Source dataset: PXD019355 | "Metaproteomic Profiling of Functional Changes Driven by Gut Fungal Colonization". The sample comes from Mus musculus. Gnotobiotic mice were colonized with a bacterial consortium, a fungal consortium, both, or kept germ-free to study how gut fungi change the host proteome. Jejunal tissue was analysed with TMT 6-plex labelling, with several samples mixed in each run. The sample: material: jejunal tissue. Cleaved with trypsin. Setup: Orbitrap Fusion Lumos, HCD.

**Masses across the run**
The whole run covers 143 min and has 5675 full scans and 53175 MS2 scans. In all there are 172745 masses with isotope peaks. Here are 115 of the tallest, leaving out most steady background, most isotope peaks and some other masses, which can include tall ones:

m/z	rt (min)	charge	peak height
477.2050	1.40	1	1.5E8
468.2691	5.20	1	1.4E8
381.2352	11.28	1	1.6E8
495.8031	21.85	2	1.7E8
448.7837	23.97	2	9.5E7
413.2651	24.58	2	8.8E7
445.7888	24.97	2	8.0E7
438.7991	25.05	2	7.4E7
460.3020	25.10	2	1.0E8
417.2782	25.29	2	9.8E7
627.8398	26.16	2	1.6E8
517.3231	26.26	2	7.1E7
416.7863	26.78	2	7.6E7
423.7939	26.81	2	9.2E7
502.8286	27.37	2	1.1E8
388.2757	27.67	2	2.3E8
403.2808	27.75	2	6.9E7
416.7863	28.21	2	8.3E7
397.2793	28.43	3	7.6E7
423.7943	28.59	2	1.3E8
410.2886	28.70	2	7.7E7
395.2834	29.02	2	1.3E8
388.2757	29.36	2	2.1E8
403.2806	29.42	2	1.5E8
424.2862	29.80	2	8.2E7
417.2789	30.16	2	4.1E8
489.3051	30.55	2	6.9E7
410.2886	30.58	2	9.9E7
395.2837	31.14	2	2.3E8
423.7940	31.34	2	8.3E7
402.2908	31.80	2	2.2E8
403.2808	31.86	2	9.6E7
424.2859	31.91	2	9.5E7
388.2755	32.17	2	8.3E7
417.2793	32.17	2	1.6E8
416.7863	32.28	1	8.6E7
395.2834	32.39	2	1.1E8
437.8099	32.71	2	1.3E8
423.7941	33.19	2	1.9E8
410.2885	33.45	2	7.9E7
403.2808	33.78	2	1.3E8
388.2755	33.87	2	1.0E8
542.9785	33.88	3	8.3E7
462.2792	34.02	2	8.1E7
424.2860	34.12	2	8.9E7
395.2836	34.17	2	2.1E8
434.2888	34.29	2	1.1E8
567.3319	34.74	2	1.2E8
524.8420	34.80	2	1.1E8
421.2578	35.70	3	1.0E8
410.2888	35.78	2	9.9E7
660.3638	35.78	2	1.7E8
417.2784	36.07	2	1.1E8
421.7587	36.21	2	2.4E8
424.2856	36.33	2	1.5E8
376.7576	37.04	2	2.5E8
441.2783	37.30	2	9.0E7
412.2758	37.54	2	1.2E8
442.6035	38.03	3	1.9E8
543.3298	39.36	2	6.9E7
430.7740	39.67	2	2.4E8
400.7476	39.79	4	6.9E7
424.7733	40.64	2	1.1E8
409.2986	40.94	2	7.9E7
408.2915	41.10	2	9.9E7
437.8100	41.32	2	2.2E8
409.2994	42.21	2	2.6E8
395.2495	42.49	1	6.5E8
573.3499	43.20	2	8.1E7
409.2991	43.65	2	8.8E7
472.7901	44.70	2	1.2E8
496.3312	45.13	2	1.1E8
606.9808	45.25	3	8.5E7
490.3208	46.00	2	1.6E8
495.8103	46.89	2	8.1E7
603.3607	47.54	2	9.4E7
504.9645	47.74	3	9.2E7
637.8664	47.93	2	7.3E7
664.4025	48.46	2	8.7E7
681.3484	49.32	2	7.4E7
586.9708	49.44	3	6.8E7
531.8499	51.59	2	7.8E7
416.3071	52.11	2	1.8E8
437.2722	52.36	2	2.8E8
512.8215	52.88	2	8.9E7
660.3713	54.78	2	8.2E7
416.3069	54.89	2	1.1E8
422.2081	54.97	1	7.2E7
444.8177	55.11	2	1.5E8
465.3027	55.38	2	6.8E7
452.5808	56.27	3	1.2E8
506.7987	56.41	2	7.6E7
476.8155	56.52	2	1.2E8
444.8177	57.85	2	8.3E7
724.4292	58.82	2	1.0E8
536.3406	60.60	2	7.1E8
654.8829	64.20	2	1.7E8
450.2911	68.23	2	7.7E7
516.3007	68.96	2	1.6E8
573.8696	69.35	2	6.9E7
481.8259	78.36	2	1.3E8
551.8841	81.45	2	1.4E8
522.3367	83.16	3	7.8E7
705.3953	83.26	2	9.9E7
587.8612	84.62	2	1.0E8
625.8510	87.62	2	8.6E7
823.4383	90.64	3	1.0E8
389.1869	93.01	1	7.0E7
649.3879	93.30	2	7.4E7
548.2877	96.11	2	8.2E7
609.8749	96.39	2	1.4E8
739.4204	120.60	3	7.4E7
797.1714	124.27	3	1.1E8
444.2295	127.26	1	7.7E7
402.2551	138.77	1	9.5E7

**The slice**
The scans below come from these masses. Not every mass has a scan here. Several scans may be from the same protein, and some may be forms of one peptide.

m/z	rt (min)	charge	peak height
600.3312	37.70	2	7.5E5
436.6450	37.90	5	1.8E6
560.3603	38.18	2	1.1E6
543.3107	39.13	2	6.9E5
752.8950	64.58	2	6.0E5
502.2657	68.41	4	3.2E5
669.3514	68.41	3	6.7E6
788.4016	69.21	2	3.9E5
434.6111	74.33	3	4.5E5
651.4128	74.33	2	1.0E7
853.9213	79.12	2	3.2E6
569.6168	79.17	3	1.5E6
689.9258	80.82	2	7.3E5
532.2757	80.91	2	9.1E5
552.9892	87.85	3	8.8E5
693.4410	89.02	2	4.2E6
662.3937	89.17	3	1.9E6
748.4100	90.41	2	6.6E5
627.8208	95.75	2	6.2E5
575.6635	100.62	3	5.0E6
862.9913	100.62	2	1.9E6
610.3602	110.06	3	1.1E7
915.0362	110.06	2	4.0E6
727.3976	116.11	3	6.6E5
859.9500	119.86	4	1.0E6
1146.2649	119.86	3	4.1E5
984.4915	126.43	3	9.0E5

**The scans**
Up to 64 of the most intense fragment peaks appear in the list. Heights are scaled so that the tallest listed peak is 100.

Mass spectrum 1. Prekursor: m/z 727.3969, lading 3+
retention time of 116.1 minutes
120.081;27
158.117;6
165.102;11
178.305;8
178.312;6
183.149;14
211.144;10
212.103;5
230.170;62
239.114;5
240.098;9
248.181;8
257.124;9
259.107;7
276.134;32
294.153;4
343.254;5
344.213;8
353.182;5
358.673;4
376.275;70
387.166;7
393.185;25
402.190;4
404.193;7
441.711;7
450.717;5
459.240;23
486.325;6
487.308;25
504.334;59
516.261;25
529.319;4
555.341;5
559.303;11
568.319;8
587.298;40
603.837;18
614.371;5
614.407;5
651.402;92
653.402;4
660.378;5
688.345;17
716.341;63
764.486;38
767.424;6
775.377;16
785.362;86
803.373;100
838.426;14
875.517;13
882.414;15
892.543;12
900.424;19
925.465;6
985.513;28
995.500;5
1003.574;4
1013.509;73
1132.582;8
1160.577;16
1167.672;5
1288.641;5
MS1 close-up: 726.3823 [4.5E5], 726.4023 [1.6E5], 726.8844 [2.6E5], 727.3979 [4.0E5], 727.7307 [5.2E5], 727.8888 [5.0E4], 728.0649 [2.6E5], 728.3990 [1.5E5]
Peak identities: 803.373 -> b6, 651.402 -> y3, 785.362 -> b6-H2O, 1013.509 -> b8, 376.275 -> y1, 716.341 -> b5, 230.170 -> whole tag, 504.334 -> y2, 587.298 -> b4, 764.486 -> y4, 276.134 -> internal FQ, 985.513 -> a8, 120.081 -> F immonium, 516.261 -> b3, 487.308 -> y2-NH3, 459.240 -> b2, 900.424 -> b7, 688.345 -> a5, 775.377 -> a6, 1160.577 -> b9, 882.414 -> b7-H2O, 183.149 -> internal PI-CO, 875.517 -> y5-NH3, 892.543 -> y5, 559.303 -> a4, 211.144 -> internal PI, 257.124 -> internal QQ, 344.213 -> b1, 1132.582 -> a9, 404.193 -> internal FQQ, 486.325 -> y2-H2O, 1288.641 -> b10, 1167.672 -> y7, 995.500 -> b8-H2O, 1003.574 -> y6-NH3
Best match: [+229.1629]-NDGAESPIFQQLFQK[+229.1629] (99%)
Source protein: Villin-1 (Vil1, Q62468)

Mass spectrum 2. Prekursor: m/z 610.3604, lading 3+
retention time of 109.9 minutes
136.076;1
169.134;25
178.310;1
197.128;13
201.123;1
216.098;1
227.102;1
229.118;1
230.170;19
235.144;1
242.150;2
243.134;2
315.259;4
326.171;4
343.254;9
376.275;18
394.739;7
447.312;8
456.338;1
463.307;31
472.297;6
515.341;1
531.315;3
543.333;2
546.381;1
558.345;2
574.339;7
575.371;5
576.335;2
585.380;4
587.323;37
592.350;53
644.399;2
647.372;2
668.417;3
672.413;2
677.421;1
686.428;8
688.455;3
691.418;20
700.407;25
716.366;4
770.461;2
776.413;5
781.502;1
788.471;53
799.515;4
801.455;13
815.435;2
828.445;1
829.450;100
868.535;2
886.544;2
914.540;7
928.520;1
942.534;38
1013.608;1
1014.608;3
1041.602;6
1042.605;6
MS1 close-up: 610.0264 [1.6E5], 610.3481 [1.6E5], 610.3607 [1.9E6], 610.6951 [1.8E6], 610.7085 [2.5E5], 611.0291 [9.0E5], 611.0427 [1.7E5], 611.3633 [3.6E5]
Peak identities: 829.450 -> b5, 592.350 -> y3, 788.471 -> y5, 942.534 -> b6, 587.323 -> b3, 463.307 -> y2, 169.134 -> internal VP-CO, 700.407 -> b4, 691.418 -> y4, 230.170 -> whole tag, 376.275 -> y1, 197.128 -> internal VP, 801.455 -> a5, 343.254 -> b1, 394.739 -> y5++, 914.540 -> a6, 574.339 -> y3-H2O, 1042.605 -> b7 M+1, 1041.602 -> b7, 472.297 -> b2, 326.171 -> internal PVE, 315.259 -> a1, 243.134 -> internal LE, 672.413 -> a4, 770.461 -> y5-H2O, 1013.608 -> a7, 229.118 -> internal DL, 201.123 -> internal DL-CO
Best match: [+229.1629]-IEDLELVPVESK[+229.1629] (99%)
Source protein: Villin-1 (Vil1, Q62468)

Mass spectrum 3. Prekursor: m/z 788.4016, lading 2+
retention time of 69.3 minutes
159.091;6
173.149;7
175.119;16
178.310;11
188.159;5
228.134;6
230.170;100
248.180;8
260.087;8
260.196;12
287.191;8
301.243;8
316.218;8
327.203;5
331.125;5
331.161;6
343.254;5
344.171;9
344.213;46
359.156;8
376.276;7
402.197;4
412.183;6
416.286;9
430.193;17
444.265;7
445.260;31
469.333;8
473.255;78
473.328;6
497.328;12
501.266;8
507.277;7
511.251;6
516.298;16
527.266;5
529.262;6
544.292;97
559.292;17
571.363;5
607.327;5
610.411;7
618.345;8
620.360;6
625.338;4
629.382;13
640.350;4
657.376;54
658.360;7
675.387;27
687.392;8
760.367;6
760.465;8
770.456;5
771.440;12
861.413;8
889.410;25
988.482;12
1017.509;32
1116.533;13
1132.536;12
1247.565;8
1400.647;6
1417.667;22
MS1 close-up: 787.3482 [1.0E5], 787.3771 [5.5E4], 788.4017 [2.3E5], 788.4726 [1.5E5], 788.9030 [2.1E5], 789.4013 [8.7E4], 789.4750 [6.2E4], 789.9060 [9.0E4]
Peak identities: 230.170 -> whole tag, 1017.509 -> y9, 889.410 -> b7, 559.292 -> b3, 175.119 -> y1, 1116.533 -> b9, 1132.536 -> y10, 988.482 -> b8, 344.171 -> y2-NH3, 687.392 -> y5, 301.243 -> a1, 861.413 -> a7, 1247.565 -> y11, 444.265 -> b2, 760.367 -> b6, 159.091 -> W immonium
Best match: [+229.1629]-VDDGSGEVQVWR (99%)
Source protein: Villin-1 (Vil1, Q62468)

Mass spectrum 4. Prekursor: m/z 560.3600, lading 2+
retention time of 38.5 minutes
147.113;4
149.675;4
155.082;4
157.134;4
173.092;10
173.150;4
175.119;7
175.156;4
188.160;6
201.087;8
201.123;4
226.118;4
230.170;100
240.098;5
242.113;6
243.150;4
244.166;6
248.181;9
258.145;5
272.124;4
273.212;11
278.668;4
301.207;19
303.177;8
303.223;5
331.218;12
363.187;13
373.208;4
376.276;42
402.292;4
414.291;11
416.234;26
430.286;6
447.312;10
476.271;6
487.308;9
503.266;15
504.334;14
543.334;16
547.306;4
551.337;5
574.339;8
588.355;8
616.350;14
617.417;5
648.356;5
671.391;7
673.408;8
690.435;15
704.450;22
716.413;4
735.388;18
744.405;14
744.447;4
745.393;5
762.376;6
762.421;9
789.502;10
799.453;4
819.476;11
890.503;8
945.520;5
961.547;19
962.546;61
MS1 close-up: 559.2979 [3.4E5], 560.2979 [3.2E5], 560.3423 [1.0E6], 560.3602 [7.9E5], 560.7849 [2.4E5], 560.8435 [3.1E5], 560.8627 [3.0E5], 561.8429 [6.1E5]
Peak identities: 230.170 -> whole tag, 376.276 -> y1, 690.435 -> y5, 331.218 -> b1, 447.312 -> y2, 789.502 -> y6, 487.308 -> b3, 673.408 -> b5, 574.339 -> b4, 430.286 -> b2, 303.223 -> a1, 744.447 -> b6, 402.292 -> a2
Best match: [+229.1629]-TVGSVAK[+229.1629] (98%)
Source protein: Villin-1 (Vil1, Q62468)

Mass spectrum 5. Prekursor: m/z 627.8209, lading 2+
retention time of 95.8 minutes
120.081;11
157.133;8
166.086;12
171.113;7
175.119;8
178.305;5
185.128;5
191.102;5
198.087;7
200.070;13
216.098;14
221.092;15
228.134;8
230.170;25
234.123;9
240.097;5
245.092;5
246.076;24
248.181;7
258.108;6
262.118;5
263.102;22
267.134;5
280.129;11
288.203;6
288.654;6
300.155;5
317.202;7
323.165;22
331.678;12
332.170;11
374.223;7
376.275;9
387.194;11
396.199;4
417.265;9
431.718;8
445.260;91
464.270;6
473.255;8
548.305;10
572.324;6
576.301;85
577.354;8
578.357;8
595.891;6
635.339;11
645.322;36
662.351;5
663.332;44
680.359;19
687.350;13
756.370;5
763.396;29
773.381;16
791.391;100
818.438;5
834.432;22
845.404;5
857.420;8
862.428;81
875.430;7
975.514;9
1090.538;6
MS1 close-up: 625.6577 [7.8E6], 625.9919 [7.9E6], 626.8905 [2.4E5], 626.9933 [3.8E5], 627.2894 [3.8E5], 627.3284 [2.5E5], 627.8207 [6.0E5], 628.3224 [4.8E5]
Peak identities: 791.391 -> b6, 445.260 -> b3, 576.301 -> b4, 862.428 -> b7, 663.332 -> b5, 645.322 -> b5-H2O, 763.396 -> a6, 230.170 -> whole tag, 263.102 -> y2-NH3, 834.432 -> a7, 773.381 -> b6-H2O, 216.098 -> internal SQ, 166.086 -> y1, 120.081 -> F immonium, 280.129 -> y2, 635.339 -> a5, 548.305 -> a4, 417.265 -> a3, 975.514 -> b8, 157.133 -> internal AL-CO, 228.134 -> internal LN, 198.087 -> internal SQ-H2O, 374.223 -> b2, 317.202 -> b1, 185.128 -> internal AL, 845.404 -> b7-NH3, 262.118 -> y2-H2O
Best match: [+229.1629]-SGAMSQALNF (99%)
Source protein: Villin-1 (Vil1, Q62468)

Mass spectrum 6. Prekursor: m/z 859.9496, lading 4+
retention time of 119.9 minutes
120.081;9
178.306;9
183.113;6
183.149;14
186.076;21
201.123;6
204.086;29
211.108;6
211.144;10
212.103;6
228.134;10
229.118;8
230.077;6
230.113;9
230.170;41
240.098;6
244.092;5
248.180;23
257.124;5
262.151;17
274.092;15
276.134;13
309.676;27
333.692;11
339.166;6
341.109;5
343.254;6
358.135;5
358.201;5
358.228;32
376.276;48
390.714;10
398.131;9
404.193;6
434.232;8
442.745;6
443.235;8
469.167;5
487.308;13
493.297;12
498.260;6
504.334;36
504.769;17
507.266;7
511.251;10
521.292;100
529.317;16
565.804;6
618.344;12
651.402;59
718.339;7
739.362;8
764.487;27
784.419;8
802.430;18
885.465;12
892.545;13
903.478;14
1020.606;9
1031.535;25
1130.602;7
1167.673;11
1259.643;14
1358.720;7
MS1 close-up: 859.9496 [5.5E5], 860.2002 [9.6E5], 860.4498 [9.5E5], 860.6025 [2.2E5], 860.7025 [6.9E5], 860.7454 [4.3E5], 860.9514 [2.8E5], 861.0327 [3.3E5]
Against scan 1, this peptide measures about 1256.60 Da heavier. The peaks in common include that scan's y1, y2, y3, y4, y5 and y7.
Peak identities: 521.292 -> b2, 651.402 -> y3, 376.276 -> y1, 230.170 -> whole tag, 504.334 -> y2, 358.228 -> b1, 764.487 -> y4, 1031.535 -> b7, 802.430 -> b5, 1259.643 -> b9, 183.149 -> internal PI-CO, 903.478 -> b6, 276.134 -> internal FQ, 487.308 -> y2-NH3, 892.545 -> y5, 493.297 -> a2, 885.465 -> b6-H2O, 618.344 -> b3, 1167.673 -> y7, 211.144 -> internal PI, 228.134 -> internal QV, 511.251 -> internal PPSTQ, 1020.606 -> y6, 120.081 -> F immonium, 230.113 -> internal TQ, 229.118 -> internal VE, 784.419 -> b5-H2O, 1130.602 -> b8, 1358.720 -> b10, 212.103 -> internal TQ-H2O, 201.123 -> internal VE-CO, 404.193 -> internal FQQ, 211.108 -> internal VE-H2O, 230.077 -> internal ND, 244.092 -> internal DGA, 358.135 -> internal QND, 257.124 -> internal QQ
Best match: [+229.1629]-QYPPSTQVEVQNDGAESPIFQQLFQK[+229.1629] (99%)
Source protein: Villin-1 (Vil1, Q62468)

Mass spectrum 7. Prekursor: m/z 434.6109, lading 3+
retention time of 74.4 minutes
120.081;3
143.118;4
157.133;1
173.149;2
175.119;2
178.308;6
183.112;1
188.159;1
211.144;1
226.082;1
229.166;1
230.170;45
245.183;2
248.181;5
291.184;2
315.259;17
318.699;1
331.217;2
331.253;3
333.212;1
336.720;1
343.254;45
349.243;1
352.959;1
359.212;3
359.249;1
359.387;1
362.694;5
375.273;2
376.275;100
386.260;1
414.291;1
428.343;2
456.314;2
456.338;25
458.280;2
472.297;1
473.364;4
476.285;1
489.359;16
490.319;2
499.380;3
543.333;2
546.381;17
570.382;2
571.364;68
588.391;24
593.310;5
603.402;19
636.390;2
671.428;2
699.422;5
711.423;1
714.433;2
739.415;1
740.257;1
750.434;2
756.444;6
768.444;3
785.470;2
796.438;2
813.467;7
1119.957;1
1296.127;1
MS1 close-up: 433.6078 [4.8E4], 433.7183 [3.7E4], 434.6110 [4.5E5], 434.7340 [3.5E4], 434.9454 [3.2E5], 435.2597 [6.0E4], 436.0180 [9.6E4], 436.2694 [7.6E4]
Peak identities: 376.275 -> y1, 571.364 -> b3, 343.254 -> b1, 230.170 -> whole tag, 456.338 -> b2, 603.402 -> y4, 546.381 -> y3, 315.259 -> a1, 489.359 -> y2, 813.467 -> b6, 756.444 -> b5, 699.422 -> b4, 785.470 -> a6, 428.343 -> a2, 714.433 -> y5-NH3, 671.428 -> a4, 796.438 -> b6-NH3, 245.183 -> y2++, 359.249 -> y1-NH3, 739.415 -> b5-NH3
Best match: [+229.1629]-ILDQGGLK[+229.1629] (99%)
Source protein: Villin-1 (Vil1, Q62468)

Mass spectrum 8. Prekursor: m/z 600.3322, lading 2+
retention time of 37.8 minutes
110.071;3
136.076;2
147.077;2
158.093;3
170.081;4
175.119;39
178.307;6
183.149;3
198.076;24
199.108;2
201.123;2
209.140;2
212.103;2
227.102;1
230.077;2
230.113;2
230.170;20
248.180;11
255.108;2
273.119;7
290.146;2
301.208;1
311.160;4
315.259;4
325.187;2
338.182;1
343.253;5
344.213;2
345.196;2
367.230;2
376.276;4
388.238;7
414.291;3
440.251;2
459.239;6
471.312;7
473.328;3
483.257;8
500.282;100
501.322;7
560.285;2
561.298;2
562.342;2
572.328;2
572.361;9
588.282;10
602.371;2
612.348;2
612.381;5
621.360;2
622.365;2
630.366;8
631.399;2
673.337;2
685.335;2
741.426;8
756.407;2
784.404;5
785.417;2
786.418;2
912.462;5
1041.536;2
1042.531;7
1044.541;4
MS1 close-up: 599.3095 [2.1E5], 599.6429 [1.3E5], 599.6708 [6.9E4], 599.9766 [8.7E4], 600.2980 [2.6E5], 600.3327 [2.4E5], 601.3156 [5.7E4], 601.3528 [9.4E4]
Peak identities: 175.119 -> y1, 230.170 -> whole tag, 588.282 -> b3, 741.426 -> y6, 459.239 -> b2, 912.462 -> b6, 784.404 -> b5, 612.381 -> y5, 158.093 -> y1-NH3, 756.407 -> a5, 325.187 -> internal PVQ, 344.213 -> b1, 685.335 -> b4, 560.285 -> a3
Best match: [+229.1629]-NDEPVQIR (99%)
Source protein: Villin-1 (Vil1, Q62468)

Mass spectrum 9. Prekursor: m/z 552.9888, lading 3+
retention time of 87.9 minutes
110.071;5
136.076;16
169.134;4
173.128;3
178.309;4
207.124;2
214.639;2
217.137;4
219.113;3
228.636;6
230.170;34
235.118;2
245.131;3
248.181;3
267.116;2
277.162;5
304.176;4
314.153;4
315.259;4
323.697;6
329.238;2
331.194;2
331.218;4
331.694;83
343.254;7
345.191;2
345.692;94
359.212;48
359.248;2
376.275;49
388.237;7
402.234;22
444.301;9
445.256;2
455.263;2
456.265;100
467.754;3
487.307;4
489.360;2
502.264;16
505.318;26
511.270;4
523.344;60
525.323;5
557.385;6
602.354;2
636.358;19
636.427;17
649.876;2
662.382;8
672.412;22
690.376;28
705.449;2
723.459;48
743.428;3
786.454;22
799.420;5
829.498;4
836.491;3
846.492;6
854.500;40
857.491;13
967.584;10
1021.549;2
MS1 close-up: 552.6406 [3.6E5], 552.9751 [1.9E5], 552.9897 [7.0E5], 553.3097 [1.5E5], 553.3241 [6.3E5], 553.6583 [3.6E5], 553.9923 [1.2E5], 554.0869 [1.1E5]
Peak identities: 456.265 -> b2, 345.692 -> b4++, 523.344 -> y2, 376.275 -> y1, 723.459 -> y4, 359.212 -> b1, 854.500 -> y5, 230.170 -> whole tag, 690.376 -> b4, 402.234 -> b5++, 636.427 -> y3, 502.264 -> b7-H2O++, 967.584 -> y6, 662.382 -> a4, 525.323 -> a3, 110.071 -> H immonium, 511.270 -> b7++, 217.137 -> internal LM-CO, 331.218 -> a1, 467.754 -> b6++, 836.491 -> y5-H2O, 245.131 -> internal LM, 649.876 -> y9++, 207.124 -> internal PH-CO, 445.256 -> internal PPHL, 235.118 -> internal PH, 705.449 -> y4-H2O, 359.248 -> y1-NH3
Best match: [+229.1629]-EPPHLMSIFK[+229.1629] (99%)
Source protein: Villin-1 (Vil1, Q62468)

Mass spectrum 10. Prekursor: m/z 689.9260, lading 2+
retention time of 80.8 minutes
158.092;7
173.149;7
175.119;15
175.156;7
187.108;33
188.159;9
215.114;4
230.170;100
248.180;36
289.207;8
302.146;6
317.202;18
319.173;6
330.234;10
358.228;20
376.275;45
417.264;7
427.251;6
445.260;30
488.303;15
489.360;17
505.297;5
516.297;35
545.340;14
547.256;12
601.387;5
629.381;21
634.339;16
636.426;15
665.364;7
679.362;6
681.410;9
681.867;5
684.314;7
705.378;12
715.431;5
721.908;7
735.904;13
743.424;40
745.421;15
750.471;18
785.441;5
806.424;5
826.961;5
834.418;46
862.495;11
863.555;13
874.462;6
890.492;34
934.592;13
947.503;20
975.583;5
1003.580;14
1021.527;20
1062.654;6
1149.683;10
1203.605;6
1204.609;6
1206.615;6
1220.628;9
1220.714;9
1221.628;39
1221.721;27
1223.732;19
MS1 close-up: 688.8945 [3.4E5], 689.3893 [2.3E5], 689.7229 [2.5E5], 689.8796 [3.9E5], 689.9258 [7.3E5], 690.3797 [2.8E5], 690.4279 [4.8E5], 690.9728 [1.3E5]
Peak identities: 230.170 -> whole tag, 376.275 -> y1, 743.424 -> b5, 516.297 -> b3, 890.492 -> b6, 445.260 -> b2, 629.381 -> b4, 750.471 -> y4, 317.202 -> b1, 489.360 -> y2, 636.426 -> y3, 488.303 -> a3, 1003.580 -> b7, 863.555 -> y5, 934.592 -> y6, 862.495 -> a6, 681.410 -> precursor-NH3++, 289.207 -> a1, 417.264 -> a2, 1062.654 -> y7, 427.251 -> b2-H2O, 715.431 -> a5, 601.387 -> a4, 975.583 -> a7
Best match: [+229.1629]-SQALNFIK[+229.1629] (99%)
Source protein: Villin-1 (Vil1, Q62468)

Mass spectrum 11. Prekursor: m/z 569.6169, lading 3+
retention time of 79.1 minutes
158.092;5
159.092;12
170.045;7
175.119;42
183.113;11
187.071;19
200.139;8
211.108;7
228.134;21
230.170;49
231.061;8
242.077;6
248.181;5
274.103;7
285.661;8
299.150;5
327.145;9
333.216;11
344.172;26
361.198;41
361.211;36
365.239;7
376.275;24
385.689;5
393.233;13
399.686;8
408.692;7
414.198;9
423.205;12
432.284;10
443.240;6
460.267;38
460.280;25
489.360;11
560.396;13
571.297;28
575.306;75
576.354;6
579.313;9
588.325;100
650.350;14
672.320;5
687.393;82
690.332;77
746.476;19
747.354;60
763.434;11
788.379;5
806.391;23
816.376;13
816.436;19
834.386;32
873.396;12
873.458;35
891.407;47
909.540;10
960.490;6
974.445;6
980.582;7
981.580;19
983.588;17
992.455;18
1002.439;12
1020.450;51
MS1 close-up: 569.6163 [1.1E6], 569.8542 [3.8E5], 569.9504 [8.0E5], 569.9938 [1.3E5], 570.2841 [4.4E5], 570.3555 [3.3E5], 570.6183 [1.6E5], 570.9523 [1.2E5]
Compared with scan 3, the neutral mass is about 131.04 Da heavier. The peaks in common include scan 3's y1 and y5. Moved by the same mass: scan 3's b2 to 575.306 (b3 here), b3 to 690.332 (b4 here), b6 to 891.407 (b7 here), b7 to 1020.450 (b8 here).
Peak identities: 588.325 -> y4, 687.393 -> y5, 690.332 -> b4, 575.306 -> b3, 747.354 -> b5, 1020.450 -> b8, 230.170 -> whole tag, 891.407 -> b7, 175.119 -> y1, 361.198 -> y2, 460.267 -> y3, 361.211 -> b1, 873.458 -> y7, 834.386 -> b6, 571.297 -> y4-NH3, 344.172 -> y2-NH3, 460.280 -> b2, 806.391 -> a6, 228.134 -> internal VQ, 187.071 -> internal GE, 816.436 -> y6, 992.455 -> a8, 816.376 -> b6-H2O, 159.092 -> W immonium, 873.396 -> b7-H2O, 1002.439 -> b8-H2O, 333.216 -> a1, 432.284 -> a2, 414.198 -> internal GEVQ, 231.061 -> internal DD, 200.139 -> internal VQ-CO, 274.103 -> internal SGE, 443.240 -> y3-NH3, 960.490 -> y8, 672.320 -> b4-H2O, 158.092 -> y1-NH3
Best match: [+229.1629]-MVDDGSGEVQVWR (99%)
Source protein: Villin-1 (Vil1, Q62468)

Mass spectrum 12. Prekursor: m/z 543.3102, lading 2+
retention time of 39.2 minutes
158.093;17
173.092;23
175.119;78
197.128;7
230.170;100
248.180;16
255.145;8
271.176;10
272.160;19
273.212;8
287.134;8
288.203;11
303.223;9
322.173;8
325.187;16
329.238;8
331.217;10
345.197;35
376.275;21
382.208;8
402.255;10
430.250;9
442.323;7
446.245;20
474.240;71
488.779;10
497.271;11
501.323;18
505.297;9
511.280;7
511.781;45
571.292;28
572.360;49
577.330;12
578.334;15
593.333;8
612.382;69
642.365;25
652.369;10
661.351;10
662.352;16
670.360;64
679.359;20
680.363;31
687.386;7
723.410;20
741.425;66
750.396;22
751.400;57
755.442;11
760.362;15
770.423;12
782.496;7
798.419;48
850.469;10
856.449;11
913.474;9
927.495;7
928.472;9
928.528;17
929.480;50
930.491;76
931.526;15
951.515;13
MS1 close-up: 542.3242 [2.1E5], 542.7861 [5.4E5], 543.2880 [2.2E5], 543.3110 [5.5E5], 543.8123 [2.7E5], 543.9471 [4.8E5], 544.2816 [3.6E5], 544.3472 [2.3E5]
Compared with scan 8, the neutral mass is about 114.04 Da lighter. Shared peaks include that scan's y1, y5 and y6. Shifted by that mass: that scan's b2 to 345.197 (b1 here), b3 to 474.240 (b2 here), b4 to 571.292 (b3 here), b5 to 670.360 (b4 here), b6 to 798.419 (b5 here).
Peak identities: 230.170 -> whole tag, 175.119 -> y1, 474.240 -> b2, 612.382 -> y5, 741.425 -> y6, 670.360 -> b4, 798.419 -> b5, 345.197 -> b1, 571.292 -> b3, 642.365 -> a4, 723.410 -> y6-H2O, 446.245 -> a2, 158.093 -> y1-NH3, 325.187 -> internal PVQ, 770.423 -> a5, 288.203 -> y2, 271.176 -> y2-NH3
Best match: [+229.1629]-DEPVQIR (99%)
Source protein: Villin-1 (Vil1, Q62468)

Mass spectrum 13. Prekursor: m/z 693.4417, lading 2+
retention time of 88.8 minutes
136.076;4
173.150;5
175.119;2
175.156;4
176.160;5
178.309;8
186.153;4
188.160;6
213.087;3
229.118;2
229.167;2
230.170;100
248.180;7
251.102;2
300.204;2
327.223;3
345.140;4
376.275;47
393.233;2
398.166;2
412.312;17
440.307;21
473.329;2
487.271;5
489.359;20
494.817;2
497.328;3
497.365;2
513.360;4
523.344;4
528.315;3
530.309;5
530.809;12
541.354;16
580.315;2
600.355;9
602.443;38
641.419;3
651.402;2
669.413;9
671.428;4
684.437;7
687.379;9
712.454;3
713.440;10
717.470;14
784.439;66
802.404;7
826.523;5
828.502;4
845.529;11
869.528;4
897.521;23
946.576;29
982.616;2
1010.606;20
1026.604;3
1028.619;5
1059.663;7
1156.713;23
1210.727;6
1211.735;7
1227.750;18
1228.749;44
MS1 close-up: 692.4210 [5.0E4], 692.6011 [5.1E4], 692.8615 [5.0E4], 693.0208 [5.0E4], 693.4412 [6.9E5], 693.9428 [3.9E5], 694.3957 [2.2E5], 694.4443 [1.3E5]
Peak identities: 230.170 -> whole tag, 784.439 -> b5, 376.275 -> y1, 602.443 -> y3, 946.576 -> y6, 897.521 -> b6, 440.307 -> b2, 1010.606 -> b7, 489.359 -> y2, 412.312 -> a2, 541.354 -> b3, 717.470 -> y4, 845.529 -> y5, 669.413 -> b4, 1059.663 -> y7, 684.437 -> precursor-H2O++, 513.360 -> a3, 828.502 -> y5-NH3, 869.528 -> a6, 523.344 -> b3-H2O, 345.140 -> internal TQD, 641.419 -> a4, 327.223 -> b1, 229.118 -> internal DL, 651.402 -> b4-H2O, 982.616 -> a7
Best match: [+229.1629]-PLTQDLLK[+229.1629] (99%)
Source protein: Villin-1 (Vil1, Q62468)

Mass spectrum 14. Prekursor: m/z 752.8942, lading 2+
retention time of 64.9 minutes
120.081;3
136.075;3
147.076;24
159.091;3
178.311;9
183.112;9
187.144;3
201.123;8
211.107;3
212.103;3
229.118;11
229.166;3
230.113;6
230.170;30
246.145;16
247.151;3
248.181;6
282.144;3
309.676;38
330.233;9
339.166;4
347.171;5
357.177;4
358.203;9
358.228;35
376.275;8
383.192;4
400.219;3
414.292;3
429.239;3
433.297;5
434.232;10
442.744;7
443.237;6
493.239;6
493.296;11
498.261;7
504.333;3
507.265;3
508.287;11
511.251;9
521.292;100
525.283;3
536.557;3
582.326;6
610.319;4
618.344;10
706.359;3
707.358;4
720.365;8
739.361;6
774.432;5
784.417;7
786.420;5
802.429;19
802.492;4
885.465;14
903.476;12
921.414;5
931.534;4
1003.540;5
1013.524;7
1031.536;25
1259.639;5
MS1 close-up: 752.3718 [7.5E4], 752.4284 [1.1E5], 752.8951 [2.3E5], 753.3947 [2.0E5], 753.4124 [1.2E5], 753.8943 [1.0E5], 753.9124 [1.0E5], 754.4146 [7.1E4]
Compared with scan 6, this peptide measures about 1932.00 Da lighter. Recurring here: that scan's b1, b2, b3, b5, b6, b7 and b9.
Peak identities: 521.292 -> b2, 358.228 -> b1, 230.170 -> whole tag, 1031.536 -> b7, 147.076 -> y1, 802.429 -> b5, 246.145 -> y2, 885.465 -> b6-H2O, 903.476 -> b6, 229.118 -> y2-NH3, 493.296 -> a2, 618.344 -> b3, 330.233 -> a1, 511.251 -> internal PPSTQ, 784.417 -> b5-H2O, 1013.524 -> b7-H2O, 230.113 -> internal TQ, 1259.639 -> b9, 774.432 -> a5, 1003.540 -> a7, 610.319 -> internal PPSTQV, 357.177 -> y3-H2O, 383.192 -> internal PPST, 282.144 -> internal PPS, 212.103 -> internal TQ-H2O, 136.075 -> Y immonium
Best match: [+229.1629]-QYPPSTQVEVQ (99%)
Source protein: Villin-1 (Vil1, Q62468)

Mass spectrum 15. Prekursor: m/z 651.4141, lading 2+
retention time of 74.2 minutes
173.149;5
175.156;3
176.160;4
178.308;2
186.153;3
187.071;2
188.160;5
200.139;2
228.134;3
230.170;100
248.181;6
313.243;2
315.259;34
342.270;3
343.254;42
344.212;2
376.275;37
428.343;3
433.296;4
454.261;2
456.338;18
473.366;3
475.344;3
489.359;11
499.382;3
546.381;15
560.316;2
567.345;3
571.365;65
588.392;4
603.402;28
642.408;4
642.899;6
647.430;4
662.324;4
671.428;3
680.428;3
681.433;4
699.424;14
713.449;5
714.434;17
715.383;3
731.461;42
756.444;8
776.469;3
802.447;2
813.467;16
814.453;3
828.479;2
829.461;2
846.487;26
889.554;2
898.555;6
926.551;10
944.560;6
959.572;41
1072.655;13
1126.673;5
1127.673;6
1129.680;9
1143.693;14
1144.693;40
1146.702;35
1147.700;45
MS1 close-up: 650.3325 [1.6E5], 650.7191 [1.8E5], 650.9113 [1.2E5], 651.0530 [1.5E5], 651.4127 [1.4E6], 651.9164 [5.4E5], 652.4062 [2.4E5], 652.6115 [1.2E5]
The same neutral mass as scan 7, in a different charge state and at about the same time. Recurring here: that scan's b3, b4, b5, b6, y1, y2, y3 and y4.
Peak identities: 230.170 -> whole tag, 571.365 -> b3, 343.254 -> b1, 731.461 -> y5, 959.572 -> y7, 376.275 -> y1, 315.259 -> a1, 603.402 -> y4, 846.487 -> y6, 456.338 -> b2, 714.434 -> y5-NH3, 813.467 -> b6, 546.381 -> y3, 699.424 -> b4, 489.359 -> y2, 926.551 -> b7, 756.444 -> b5, 642.899 -> precursor-NH3++, 898.555 -> a7, 642.408 -> precursor-H2O++, 671.428 -> a4, 228.134 -> internal GGL, 428.343 -> a2, 829.461 -> y6-NH3, 828.479 -> y6-H2O
Best match: [+229.1629]-ILDQGGLK[+229.1629] (99%)
Source protein: Villin-1 (Vil1, Q62468)

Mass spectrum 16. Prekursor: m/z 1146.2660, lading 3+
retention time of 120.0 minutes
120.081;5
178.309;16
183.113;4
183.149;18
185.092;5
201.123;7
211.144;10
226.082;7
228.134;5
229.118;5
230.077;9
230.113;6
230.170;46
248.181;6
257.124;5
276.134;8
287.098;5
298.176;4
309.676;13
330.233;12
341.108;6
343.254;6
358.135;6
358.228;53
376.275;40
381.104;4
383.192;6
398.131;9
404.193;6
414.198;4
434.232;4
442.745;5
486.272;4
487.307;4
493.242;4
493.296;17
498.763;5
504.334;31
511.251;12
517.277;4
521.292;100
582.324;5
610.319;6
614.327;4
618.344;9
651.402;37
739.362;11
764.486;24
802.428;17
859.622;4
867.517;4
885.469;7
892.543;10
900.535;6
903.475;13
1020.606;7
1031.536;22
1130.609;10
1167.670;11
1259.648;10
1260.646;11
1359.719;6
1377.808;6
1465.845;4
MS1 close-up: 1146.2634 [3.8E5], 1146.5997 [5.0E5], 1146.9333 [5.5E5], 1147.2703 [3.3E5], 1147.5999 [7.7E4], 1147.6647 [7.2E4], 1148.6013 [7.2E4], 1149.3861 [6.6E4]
Same neutral mass as scan 6, at another charge and at about the same time. The peaks in common include that scan's b9, y1, y2, y3, y4, y5, y6 and y7.
Peak identities: 521.292 -> b2, 358.228 -> b1, 230.170 -> whole tag, 376.275 -> y1, 651.402 -> y3, 504.334 -> y2, 764.486 -> y4, 1031.536 -> b7, 183.149 -> internal PI-CO, 802.428 -> b5, 493.296 -> a2, 903.475 -> b6, 330.233 -> a1, 511.251 -> internal PPSTQ, 1260.646 -> b9 M+1, 1167.670 -> y7, 892.543 -> y5, 1259.648 -> b9, 1130.609 -> b8, 211.144 -> internal PI, 230.077 -> internal ND, 618.344 -> b3, 276.134 -> internal FQ, 885.469 -> b6-H2O, 201.123 -> internal VE-CO, 1020.606 -> y6, 610.319 -> internal PPSTQV, 383.192 -> internal PPST, 404.193 -> internal FQQ, 1377.808 -> y9, 358.135 -> internal QND, 230.113 -> internal TQ, 185.092 -> internal PS, 229.118 -> internal VE, 120.081 -> F immonium, 228.134 -> internal QV, 257.124 -> internal QQ, 287.098 -> internal NDG, 614.327 -> internal PIFQQ, 486.272 -> internal PIFQ, 414.198 -> internal PSTQ, 298.176 -> internal SPI, 487.307 -> y2-NH3, 517.277 -> internal IFQQ
Best match: [+229.1629]-QYPPSTQVEVQNDGAESPIFQQLFQK[+229.1629] (99%)
Source protein: Villin-1 (Vil1, Q62468)

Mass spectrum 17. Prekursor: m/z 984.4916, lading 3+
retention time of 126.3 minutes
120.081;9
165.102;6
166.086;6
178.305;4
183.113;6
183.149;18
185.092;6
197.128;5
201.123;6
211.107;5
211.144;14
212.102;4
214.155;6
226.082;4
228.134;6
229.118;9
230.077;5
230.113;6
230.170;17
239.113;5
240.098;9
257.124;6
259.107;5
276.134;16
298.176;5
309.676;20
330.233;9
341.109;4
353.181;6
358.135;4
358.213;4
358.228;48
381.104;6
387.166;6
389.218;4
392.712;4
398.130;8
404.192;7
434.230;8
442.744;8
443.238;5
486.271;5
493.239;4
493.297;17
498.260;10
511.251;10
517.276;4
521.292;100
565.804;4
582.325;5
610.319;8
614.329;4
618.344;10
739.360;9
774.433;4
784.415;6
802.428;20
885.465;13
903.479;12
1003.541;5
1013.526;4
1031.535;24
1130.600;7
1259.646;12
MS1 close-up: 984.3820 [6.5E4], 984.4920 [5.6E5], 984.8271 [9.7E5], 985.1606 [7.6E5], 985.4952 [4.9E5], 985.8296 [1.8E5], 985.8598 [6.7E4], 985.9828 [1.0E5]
Against scan 6, the neutral mass is about 485.32 Da lighter. Shared peaks include that scan's b1, b2, b3, b5, b6, b7, b8 and b9. Shifted by that mass: that scan's y3 to 166.086 (y1 here).
Peak identities: 521.292 -> b2, 358.228 -> b1, 1031.535 -> b7, 802.428 -> b5, 183.149 -> internal PI-CO, 493.297 -> a2, 230.170 -> whole tag, 276.134 -> internal FQ, 211.144 -> internal PI, 885.465 -> b6-H2O, 1259.646 -> b9, 903.479 -> b6, 618.344 -> b3, 511.251 -> internal PPSTQ, 229.118 -> internal VE, 330.233 -> a1, 120.081 -> F immonium, 610.319 -> internal PPSTQV, 1130.600 -> b8, 404.192 -> internal FQQ, 166.086 -> y1, 257.124 -> internal QQ, 201.123 -> internal VE-CO, 185.092 -> internal PS, 230.113 -> internal TQ, 784.415 -> b5-H2O, 228.134 -> internal QV, 298.176 -> internal SPI, 1003.541 -> a7, 230.077 -> internal ND, 211.107 -> internal VE-H2O, 486.271 -> internal PIFQ, 358.213 -> internal PIF, 358.135 -> internal QND, 389.218 -> y3-H2O, 1013.526 -> b7-H2O, 614.329 -> internal PIFQQ, 212.102 -> internal TQ-H2O, 517.276 -> y4-H2O, 774.433 -> a5
Best match: [+229.1629]-QYPPSTQVEVQNDGAESPIFQQLF (90%)
Source protein: Villin-1 (Vil1, Q62468)

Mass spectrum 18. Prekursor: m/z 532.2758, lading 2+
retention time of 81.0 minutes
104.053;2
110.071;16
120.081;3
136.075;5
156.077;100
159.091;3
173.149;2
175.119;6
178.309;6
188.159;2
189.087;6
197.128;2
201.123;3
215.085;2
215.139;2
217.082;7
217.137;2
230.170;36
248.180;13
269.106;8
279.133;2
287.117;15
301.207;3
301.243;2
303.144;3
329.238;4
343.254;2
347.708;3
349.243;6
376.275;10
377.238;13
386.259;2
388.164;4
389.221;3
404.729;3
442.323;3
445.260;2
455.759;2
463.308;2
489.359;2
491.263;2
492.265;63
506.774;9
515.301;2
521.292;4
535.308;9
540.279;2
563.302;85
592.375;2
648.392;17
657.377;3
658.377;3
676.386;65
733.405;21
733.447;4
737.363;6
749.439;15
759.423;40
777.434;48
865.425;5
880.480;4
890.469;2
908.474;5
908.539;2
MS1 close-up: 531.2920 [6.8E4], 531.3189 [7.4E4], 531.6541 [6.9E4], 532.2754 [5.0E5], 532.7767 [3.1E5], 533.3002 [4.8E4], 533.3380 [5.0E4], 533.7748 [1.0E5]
Peak identities: 156.077 -> y1, 563.302 -> b3, 676.386 -> b4, 492.265 -> b2, 777.434 -> b5, 759.423 -> b5-H2O, 230.170 -> whole tag, 648.392 -> a4, 110.071 -> H immonium, 287.117 -> y2, 749.439 -> a5, 377.238 -> b1, 535.308 -> a3, 269.106 -> y2-H2O, 349.243 -> a1, 908.474 -> b6, 880.480 -> a6, 388.164 -> y3, 658.377 -> b4-H2O, 120.081 -> F immonium, 104.053 -> M immonium, 215.139 -> internal LT, 890.469 -> b6-H2O, 197.128 -> internal LT-H2O
Best match: [+229.1629]-FDALTMH (99%)
Source protein: Villin-1 (Vil1, Q62468)

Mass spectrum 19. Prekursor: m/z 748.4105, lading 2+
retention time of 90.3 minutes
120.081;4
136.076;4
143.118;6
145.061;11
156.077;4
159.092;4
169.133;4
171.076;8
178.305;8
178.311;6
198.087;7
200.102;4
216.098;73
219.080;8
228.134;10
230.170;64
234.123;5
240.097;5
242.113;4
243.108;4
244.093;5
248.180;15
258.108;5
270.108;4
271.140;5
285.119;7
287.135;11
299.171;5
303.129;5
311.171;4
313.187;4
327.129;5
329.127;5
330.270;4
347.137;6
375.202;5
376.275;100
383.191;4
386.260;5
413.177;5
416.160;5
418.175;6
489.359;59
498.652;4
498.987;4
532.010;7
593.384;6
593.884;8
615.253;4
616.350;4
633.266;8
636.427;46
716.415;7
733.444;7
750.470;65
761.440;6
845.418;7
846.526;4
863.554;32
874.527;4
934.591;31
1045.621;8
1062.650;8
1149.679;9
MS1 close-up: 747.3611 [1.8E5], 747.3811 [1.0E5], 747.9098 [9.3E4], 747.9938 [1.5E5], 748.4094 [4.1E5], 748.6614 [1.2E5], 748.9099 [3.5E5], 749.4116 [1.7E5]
Against scan 10, this peptide measures about 116.97 Da heavier. Recurring here: that scan's y1, y2, y3, y4, y5, y6 and y7. Moved by the same mass: scan 10's b3 to 633.266 (b7 here).
Peak identities: 376.275 -> y1, 216.098 -> b3, 750.470 -> y4, 230.170 -> whole tag, 489.359 -> y2, 636.427 -> y3, 863.554 -> y5, 934.591 -> y6, 145.061 -> b2, 287.135 -> internal SQA, 228.134 -> internal LN, 1149.679 -> y8, 633.266 -> b7, 1062.650 -> y7, 219.080 -> internal MS, 1045.621 -> y7-NH3, 733.444 -> y4-NH3, 198.087 -> b3-H2O, 418.175 -> internal AMSQ, 347.137 -> b4, 329.127 -> b4-H2O, 375.202 -> internal LNF, 299.171 -> internal ALN, 416.160 -> b5-H2O, 200.102 -> internal QA, 846.526 -> y5-NH3, 313.187 -> internal QAL, 120.081 -> F immonium, 615.253 -> b7-H2O
Best match: SGAMSQALNFIK[+229.1629] (99%)
Source protein: Villin-1 (Vil1, Q62468)

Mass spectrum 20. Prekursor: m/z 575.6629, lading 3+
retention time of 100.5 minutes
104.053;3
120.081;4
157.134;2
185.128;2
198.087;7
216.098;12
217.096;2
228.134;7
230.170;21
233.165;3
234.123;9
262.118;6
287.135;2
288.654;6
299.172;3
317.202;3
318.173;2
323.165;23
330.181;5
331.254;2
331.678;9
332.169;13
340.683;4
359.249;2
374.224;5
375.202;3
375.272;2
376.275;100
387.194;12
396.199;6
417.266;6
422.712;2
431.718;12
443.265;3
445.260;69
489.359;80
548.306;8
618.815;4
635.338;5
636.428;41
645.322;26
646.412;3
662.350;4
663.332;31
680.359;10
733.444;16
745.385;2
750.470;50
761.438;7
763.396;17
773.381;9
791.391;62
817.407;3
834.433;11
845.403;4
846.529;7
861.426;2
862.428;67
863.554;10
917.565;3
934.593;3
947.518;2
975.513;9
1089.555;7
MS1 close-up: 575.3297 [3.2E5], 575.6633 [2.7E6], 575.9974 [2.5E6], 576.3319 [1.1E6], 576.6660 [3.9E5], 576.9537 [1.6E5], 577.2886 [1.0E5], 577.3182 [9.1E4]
Against scan 19, the neutral mass is about 229.16 Da heavier. Shared peaks include scan 19's y1, y2, y3, y4, y5 and y6. Moved by the same mass: scan 19's b2 to 374.224, b3 to 445.260, b7 to 862.428.
Peak identities: 376.275 -> y1, 489.359 -> y2, 445.260 -> b3, 862.428 -> b7, 791.391 -> b6, 750.470 -> y4, 636.428 -> y3, 663.332 -> b5, 645.322 -> b5-H2O, 230.170 -> whole tag, 763.396 -> a6, 733.444 -> y4-NH3, 216.098 -> internal SQ, 834.433 -> a7, 863.554 -> y5, 234.123 -> internal NF-CO, 773.381 -> b6-H2O, 975.513 -> b8, 1089.555 -> b9, 846.529 -> y5-NH3, 228.134 -> internal LN, 198.087 -> internal SQ-H2O, 262.118 -> internal NF, 417.266 -> a3, 635.338 -> a5, 374.224 -> b2, 120.081 -> F immonium, 845.403 -> b7-NH3, 317.202 -> b1, 375.202 -> internal LNF, 917.565 -> y6-NH3, 299.172 -> internal ALN, 934.593 -> y6, 104.053 -> M immonium, 157.134 -> internal AL-CO, 359.249 -> y1-NH3, 947.518 -> a8, 185.128 -> internal AL, 287.135 -> internal SQA
Best match: [+229.1629]-SGAMSQALNFIK[+229.1629] (99%)
Source protein: Villin-1 (Vil1, Q62468)

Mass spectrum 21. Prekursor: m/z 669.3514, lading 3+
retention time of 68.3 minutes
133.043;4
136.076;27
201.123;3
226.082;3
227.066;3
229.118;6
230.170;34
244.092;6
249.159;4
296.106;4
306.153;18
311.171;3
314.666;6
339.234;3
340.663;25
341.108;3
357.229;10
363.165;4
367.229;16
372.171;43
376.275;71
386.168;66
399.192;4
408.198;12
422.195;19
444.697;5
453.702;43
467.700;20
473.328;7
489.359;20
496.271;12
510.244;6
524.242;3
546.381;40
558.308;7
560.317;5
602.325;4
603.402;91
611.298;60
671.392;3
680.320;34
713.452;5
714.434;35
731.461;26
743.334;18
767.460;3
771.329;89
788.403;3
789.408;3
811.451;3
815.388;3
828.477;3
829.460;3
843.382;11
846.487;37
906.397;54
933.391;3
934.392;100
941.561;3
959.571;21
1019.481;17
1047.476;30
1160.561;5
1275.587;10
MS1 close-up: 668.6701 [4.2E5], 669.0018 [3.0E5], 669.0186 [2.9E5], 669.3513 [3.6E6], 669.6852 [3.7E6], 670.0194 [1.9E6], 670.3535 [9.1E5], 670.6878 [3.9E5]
Compared with scan 15, the neutral mass is about 704.22 Da heavier. The peaks in common include that scan's y1, y2, y3, y4, y5, y6 and y7. Moved by the same mass: that scan's b1 to 1047.476 (b6 here), b2 to 1160.561 (b7 here), b3 to 1275.587 (b8 here).
Peak identities: 934.392 -> b5, 603.402 -> y4, 771.329 -> b4, 376.275 -> y1, 386.168 -> b4++, 611.298 -> b3, 906.397 -> a5, 546.381 -> y3, 846.487 -> y6, 714.434 -> y5-NH3, 230.170 -> whole tag, 1047.476 -> b6, 136.076 -> Y immonium, 731.461 -> y5, 959.571 -> y7, 467.700 -> b5++, 489.359 -> y2, 743.334 -> a4, 306.153 -> b3++, 1019.481 -> a6, 367.229 -> b1, 496.271 -> b2, 1275.587 -> b8, 244.092 -> internal DQ, 229.118 -> internal LD, 1160.561 -> b7, 133.043 -> C(cam) immonium, 339.234 -> a1, 828.477 -> y6-H2O, 941.561 -> y7-H2O, 524.242 -> b6++, 829.460 -> y6-NH3, 201.123 -> internal LD-CO
Best match: [+229.1629]-HEDC[+57.0215]YILDQGGLK[+229.1629] (99%)
Source protein: Villin-1 (Vil1, Q62468)

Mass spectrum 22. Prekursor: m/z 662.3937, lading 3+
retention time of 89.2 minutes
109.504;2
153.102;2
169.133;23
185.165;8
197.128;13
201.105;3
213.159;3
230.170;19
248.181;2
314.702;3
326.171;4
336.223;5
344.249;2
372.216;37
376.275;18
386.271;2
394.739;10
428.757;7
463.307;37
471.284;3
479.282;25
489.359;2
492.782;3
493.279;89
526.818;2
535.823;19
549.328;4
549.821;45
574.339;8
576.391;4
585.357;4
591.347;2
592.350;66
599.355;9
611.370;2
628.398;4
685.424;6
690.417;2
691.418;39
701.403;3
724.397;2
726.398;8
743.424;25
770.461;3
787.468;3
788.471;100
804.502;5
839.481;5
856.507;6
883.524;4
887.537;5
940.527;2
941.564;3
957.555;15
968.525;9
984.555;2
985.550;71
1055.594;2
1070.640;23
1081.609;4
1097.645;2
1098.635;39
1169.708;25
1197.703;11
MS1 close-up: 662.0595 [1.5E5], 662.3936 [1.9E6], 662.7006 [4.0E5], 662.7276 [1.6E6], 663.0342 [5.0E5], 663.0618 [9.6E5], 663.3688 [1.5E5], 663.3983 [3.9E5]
Compared with scan 2, the neutral mass is about 156.10 Da heavier. Recurring here: scan 2's y1, y2, y3, y4, y5 and y5++. Shifted by that mass: that scan's b2 to 628.398 (b3 here), b3 to 743.424 (b4 here), b4 to 856.507 (b5 here), b5 to 985.550 (b6 here), b6 to 1098.635 (b7 here).
Peak identities: 788.471 -> y5, 493.279 -> b6++, 985.550 -> b6, 592.350 -> y3, 549.821 -> b7++, 1098.635 -> b7, 691.418 -> y4, 463.307 -> y2, 372.216 -> b4++, 743.424 -> b4, 1169.708 -> a8, 1070.640 -> a7, 169.133 -> internal VP-CO, 230.170 -> whole tag, 376.275 -> y1, 957.555 -> a6, 197.128 -> internal VP, 1197.703 -> b8, 394.739 -> y5++, 968.525 -> b6-NH3, 599.355 -> b8++, 574.339 -> y3-H2O, 726.398 -> b4-NH3, 185.165 -> internal LV-CO, 428.757 -> b5++, 856.507 -> b5, 887.537 -> y6, 839.481 -> b5-NH3, 326.171 -> internal PVE, 1081.609 -> b7-NH3, 628.398 -> b3, 213.159 -> internal LV, 314.702 -> b3++, 770.461 -> y5-H2O, 386.271 -> b1, 611.370 -> b3-NH3
Best match: [+229.1629]-RIEDLELVPVESK[+229.1629] (99%)
Source protein: Villin-1 (Vil1, Q62468)

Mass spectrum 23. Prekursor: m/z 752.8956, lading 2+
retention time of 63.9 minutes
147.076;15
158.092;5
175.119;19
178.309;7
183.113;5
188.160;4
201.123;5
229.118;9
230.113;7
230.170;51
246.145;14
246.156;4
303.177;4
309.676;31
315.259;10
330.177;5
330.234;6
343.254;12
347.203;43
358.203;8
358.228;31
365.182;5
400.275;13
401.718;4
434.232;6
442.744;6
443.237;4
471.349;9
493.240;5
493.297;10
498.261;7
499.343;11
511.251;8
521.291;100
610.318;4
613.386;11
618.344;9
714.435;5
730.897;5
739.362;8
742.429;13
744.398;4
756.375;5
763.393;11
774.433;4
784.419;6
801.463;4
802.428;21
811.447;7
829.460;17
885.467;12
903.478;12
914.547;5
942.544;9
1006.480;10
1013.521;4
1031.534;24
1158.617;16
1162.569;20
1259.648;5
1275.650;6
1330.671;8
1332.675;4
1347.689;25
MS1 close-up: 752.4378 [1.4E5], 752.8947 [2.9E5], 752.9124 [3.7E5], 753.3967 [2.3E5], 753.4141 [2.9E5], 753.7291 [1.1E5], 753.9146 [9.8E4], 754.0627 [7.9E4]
Same precursor as scan 14. The peaks in common include that scan's b2, b3, b5, b6, b7, b9, y1 and y2.
Peak identities: 521.291 -> b2, 230.170 -> whole tag, 358.228 -> b1, 1031.534 -> b7, 802.428 -> b5, 147.076 -> y1, 246.145 -> y2, 903.478 -> b6, 885.467 -> b6-H2O, 493.297 -> a2, 618.344 -> b3, 229.118 -> y2-NH3, 511.251 -> internal PPSTQ, 784.419 -> b5-H2O, 330.234 -> a1, 1259.648 -> b9, 1013.521 -> b7-H2O, 774.433 -> a5, 610.318 -> internal PPSTQV
Best match: [+229.1629]-QYPPSTQVEVQ (99%)
Source protein: Villin-1 (Vil1, Q62468)

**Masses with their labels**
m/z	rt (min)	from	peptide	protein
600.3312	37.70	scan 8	[+229.1629]-NDEPVQIR	Vil1
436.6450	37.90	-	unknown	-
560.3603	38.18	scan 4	[+229.1629]-TVGSVAK[+229.1629]	Vil1
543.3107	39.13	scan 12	[+229.1629]-DEPVQIR	Vil1
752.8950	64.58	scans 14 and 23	[+229.1629]-QYPPSTQVEVQ	Vil1
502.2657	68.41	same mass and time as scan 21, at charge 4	[+229.1629]-HEDC[+57.0215]YILDQGGLK[+229.1629]	Vil1
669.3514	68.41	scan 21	[+229.1629]-HEDC[+57.0215]YILDQGGLK[+229.1629]	Vil1
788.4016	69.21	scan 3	[+229.1629]-VDDGSGEVQVWR	Vil1
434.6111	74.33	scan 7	[+229.1629]-ILDQGGLK[+229.1629]	Vil1
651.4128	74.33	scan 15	[+229.1629]-ILDQGGLK[+229.1629]	Vil1
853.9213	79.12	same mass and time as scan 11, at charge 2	[+229.1629]-MVDDGSGEVQVWR	Vil1
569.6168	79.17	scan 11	[+229.1629]-MVDDGSGEVQVWR	Vil1
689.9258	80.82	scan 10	[+229.1629]-SQALNFIK[+229.1629]	Vil1
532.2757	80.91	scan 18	[+229.1629]-FDALTMH	Vil1
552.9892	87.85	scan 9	[+229.1629]-EPPHLMSIFK[+229.1629]	Vil1
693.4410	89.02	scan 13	[+229.1629]-PLTQDLLK[+229.1629]	Vil1
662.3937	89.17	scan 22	[+229.1629]-RIEDLELVPVESK[+229.1629]	Vil1
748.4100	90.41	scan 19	SGAMSQALNFIK[+229.1629]	Vil1
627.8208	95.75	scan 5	[+229.1629]-SGAMSQALNF	Vil1
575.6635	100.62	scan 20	[+229.1629]-SGAMSQALNFIK[+229.1629]	Vil1
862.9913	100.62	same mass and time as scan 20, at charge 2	[+229.1629]-SGAMSQALNFIK[+229.1629]	Vil1
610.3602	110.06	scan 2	[+229.1629]-IEDLELVPVESK[+229.1629]	Vil1
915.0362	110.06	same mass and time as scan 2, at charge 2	[+229.1629]-IEDLELVPVESK[+229.1629]	Vil1
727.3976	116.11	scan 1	[+229.1629]-NDGAESPIFQQLFQK[+229.1629]	Vil1
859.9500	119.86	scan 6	[+229.1629]-QYPPSTQVEVQNDGAESPIFQQLFQK[+229.1629]	Vil1
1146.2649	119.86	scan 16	[+229.1629]-QYPPSTQVEVQNDGAESPIFQQLFQK[+229.1629]	Vil1
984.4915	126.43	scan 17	[+229.1629]-QYPPSTQVEVQNDGAESPIFQQLF	Vil1

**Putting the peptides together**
- Scans 1, 2, 3, 4, 5, 6, 7, 8, 9, 10, 11, 12, 13, 14, 15, 16, 17, 18, 19, 20, 21, 22 and 23: 19 peptides of Villin-1 (Vil1, Q62468). These scans cover residues 274-294, 309-320, 323-348, 363-369, 375-381, 392-416, 471-478 and 484-493 of its 827 residues.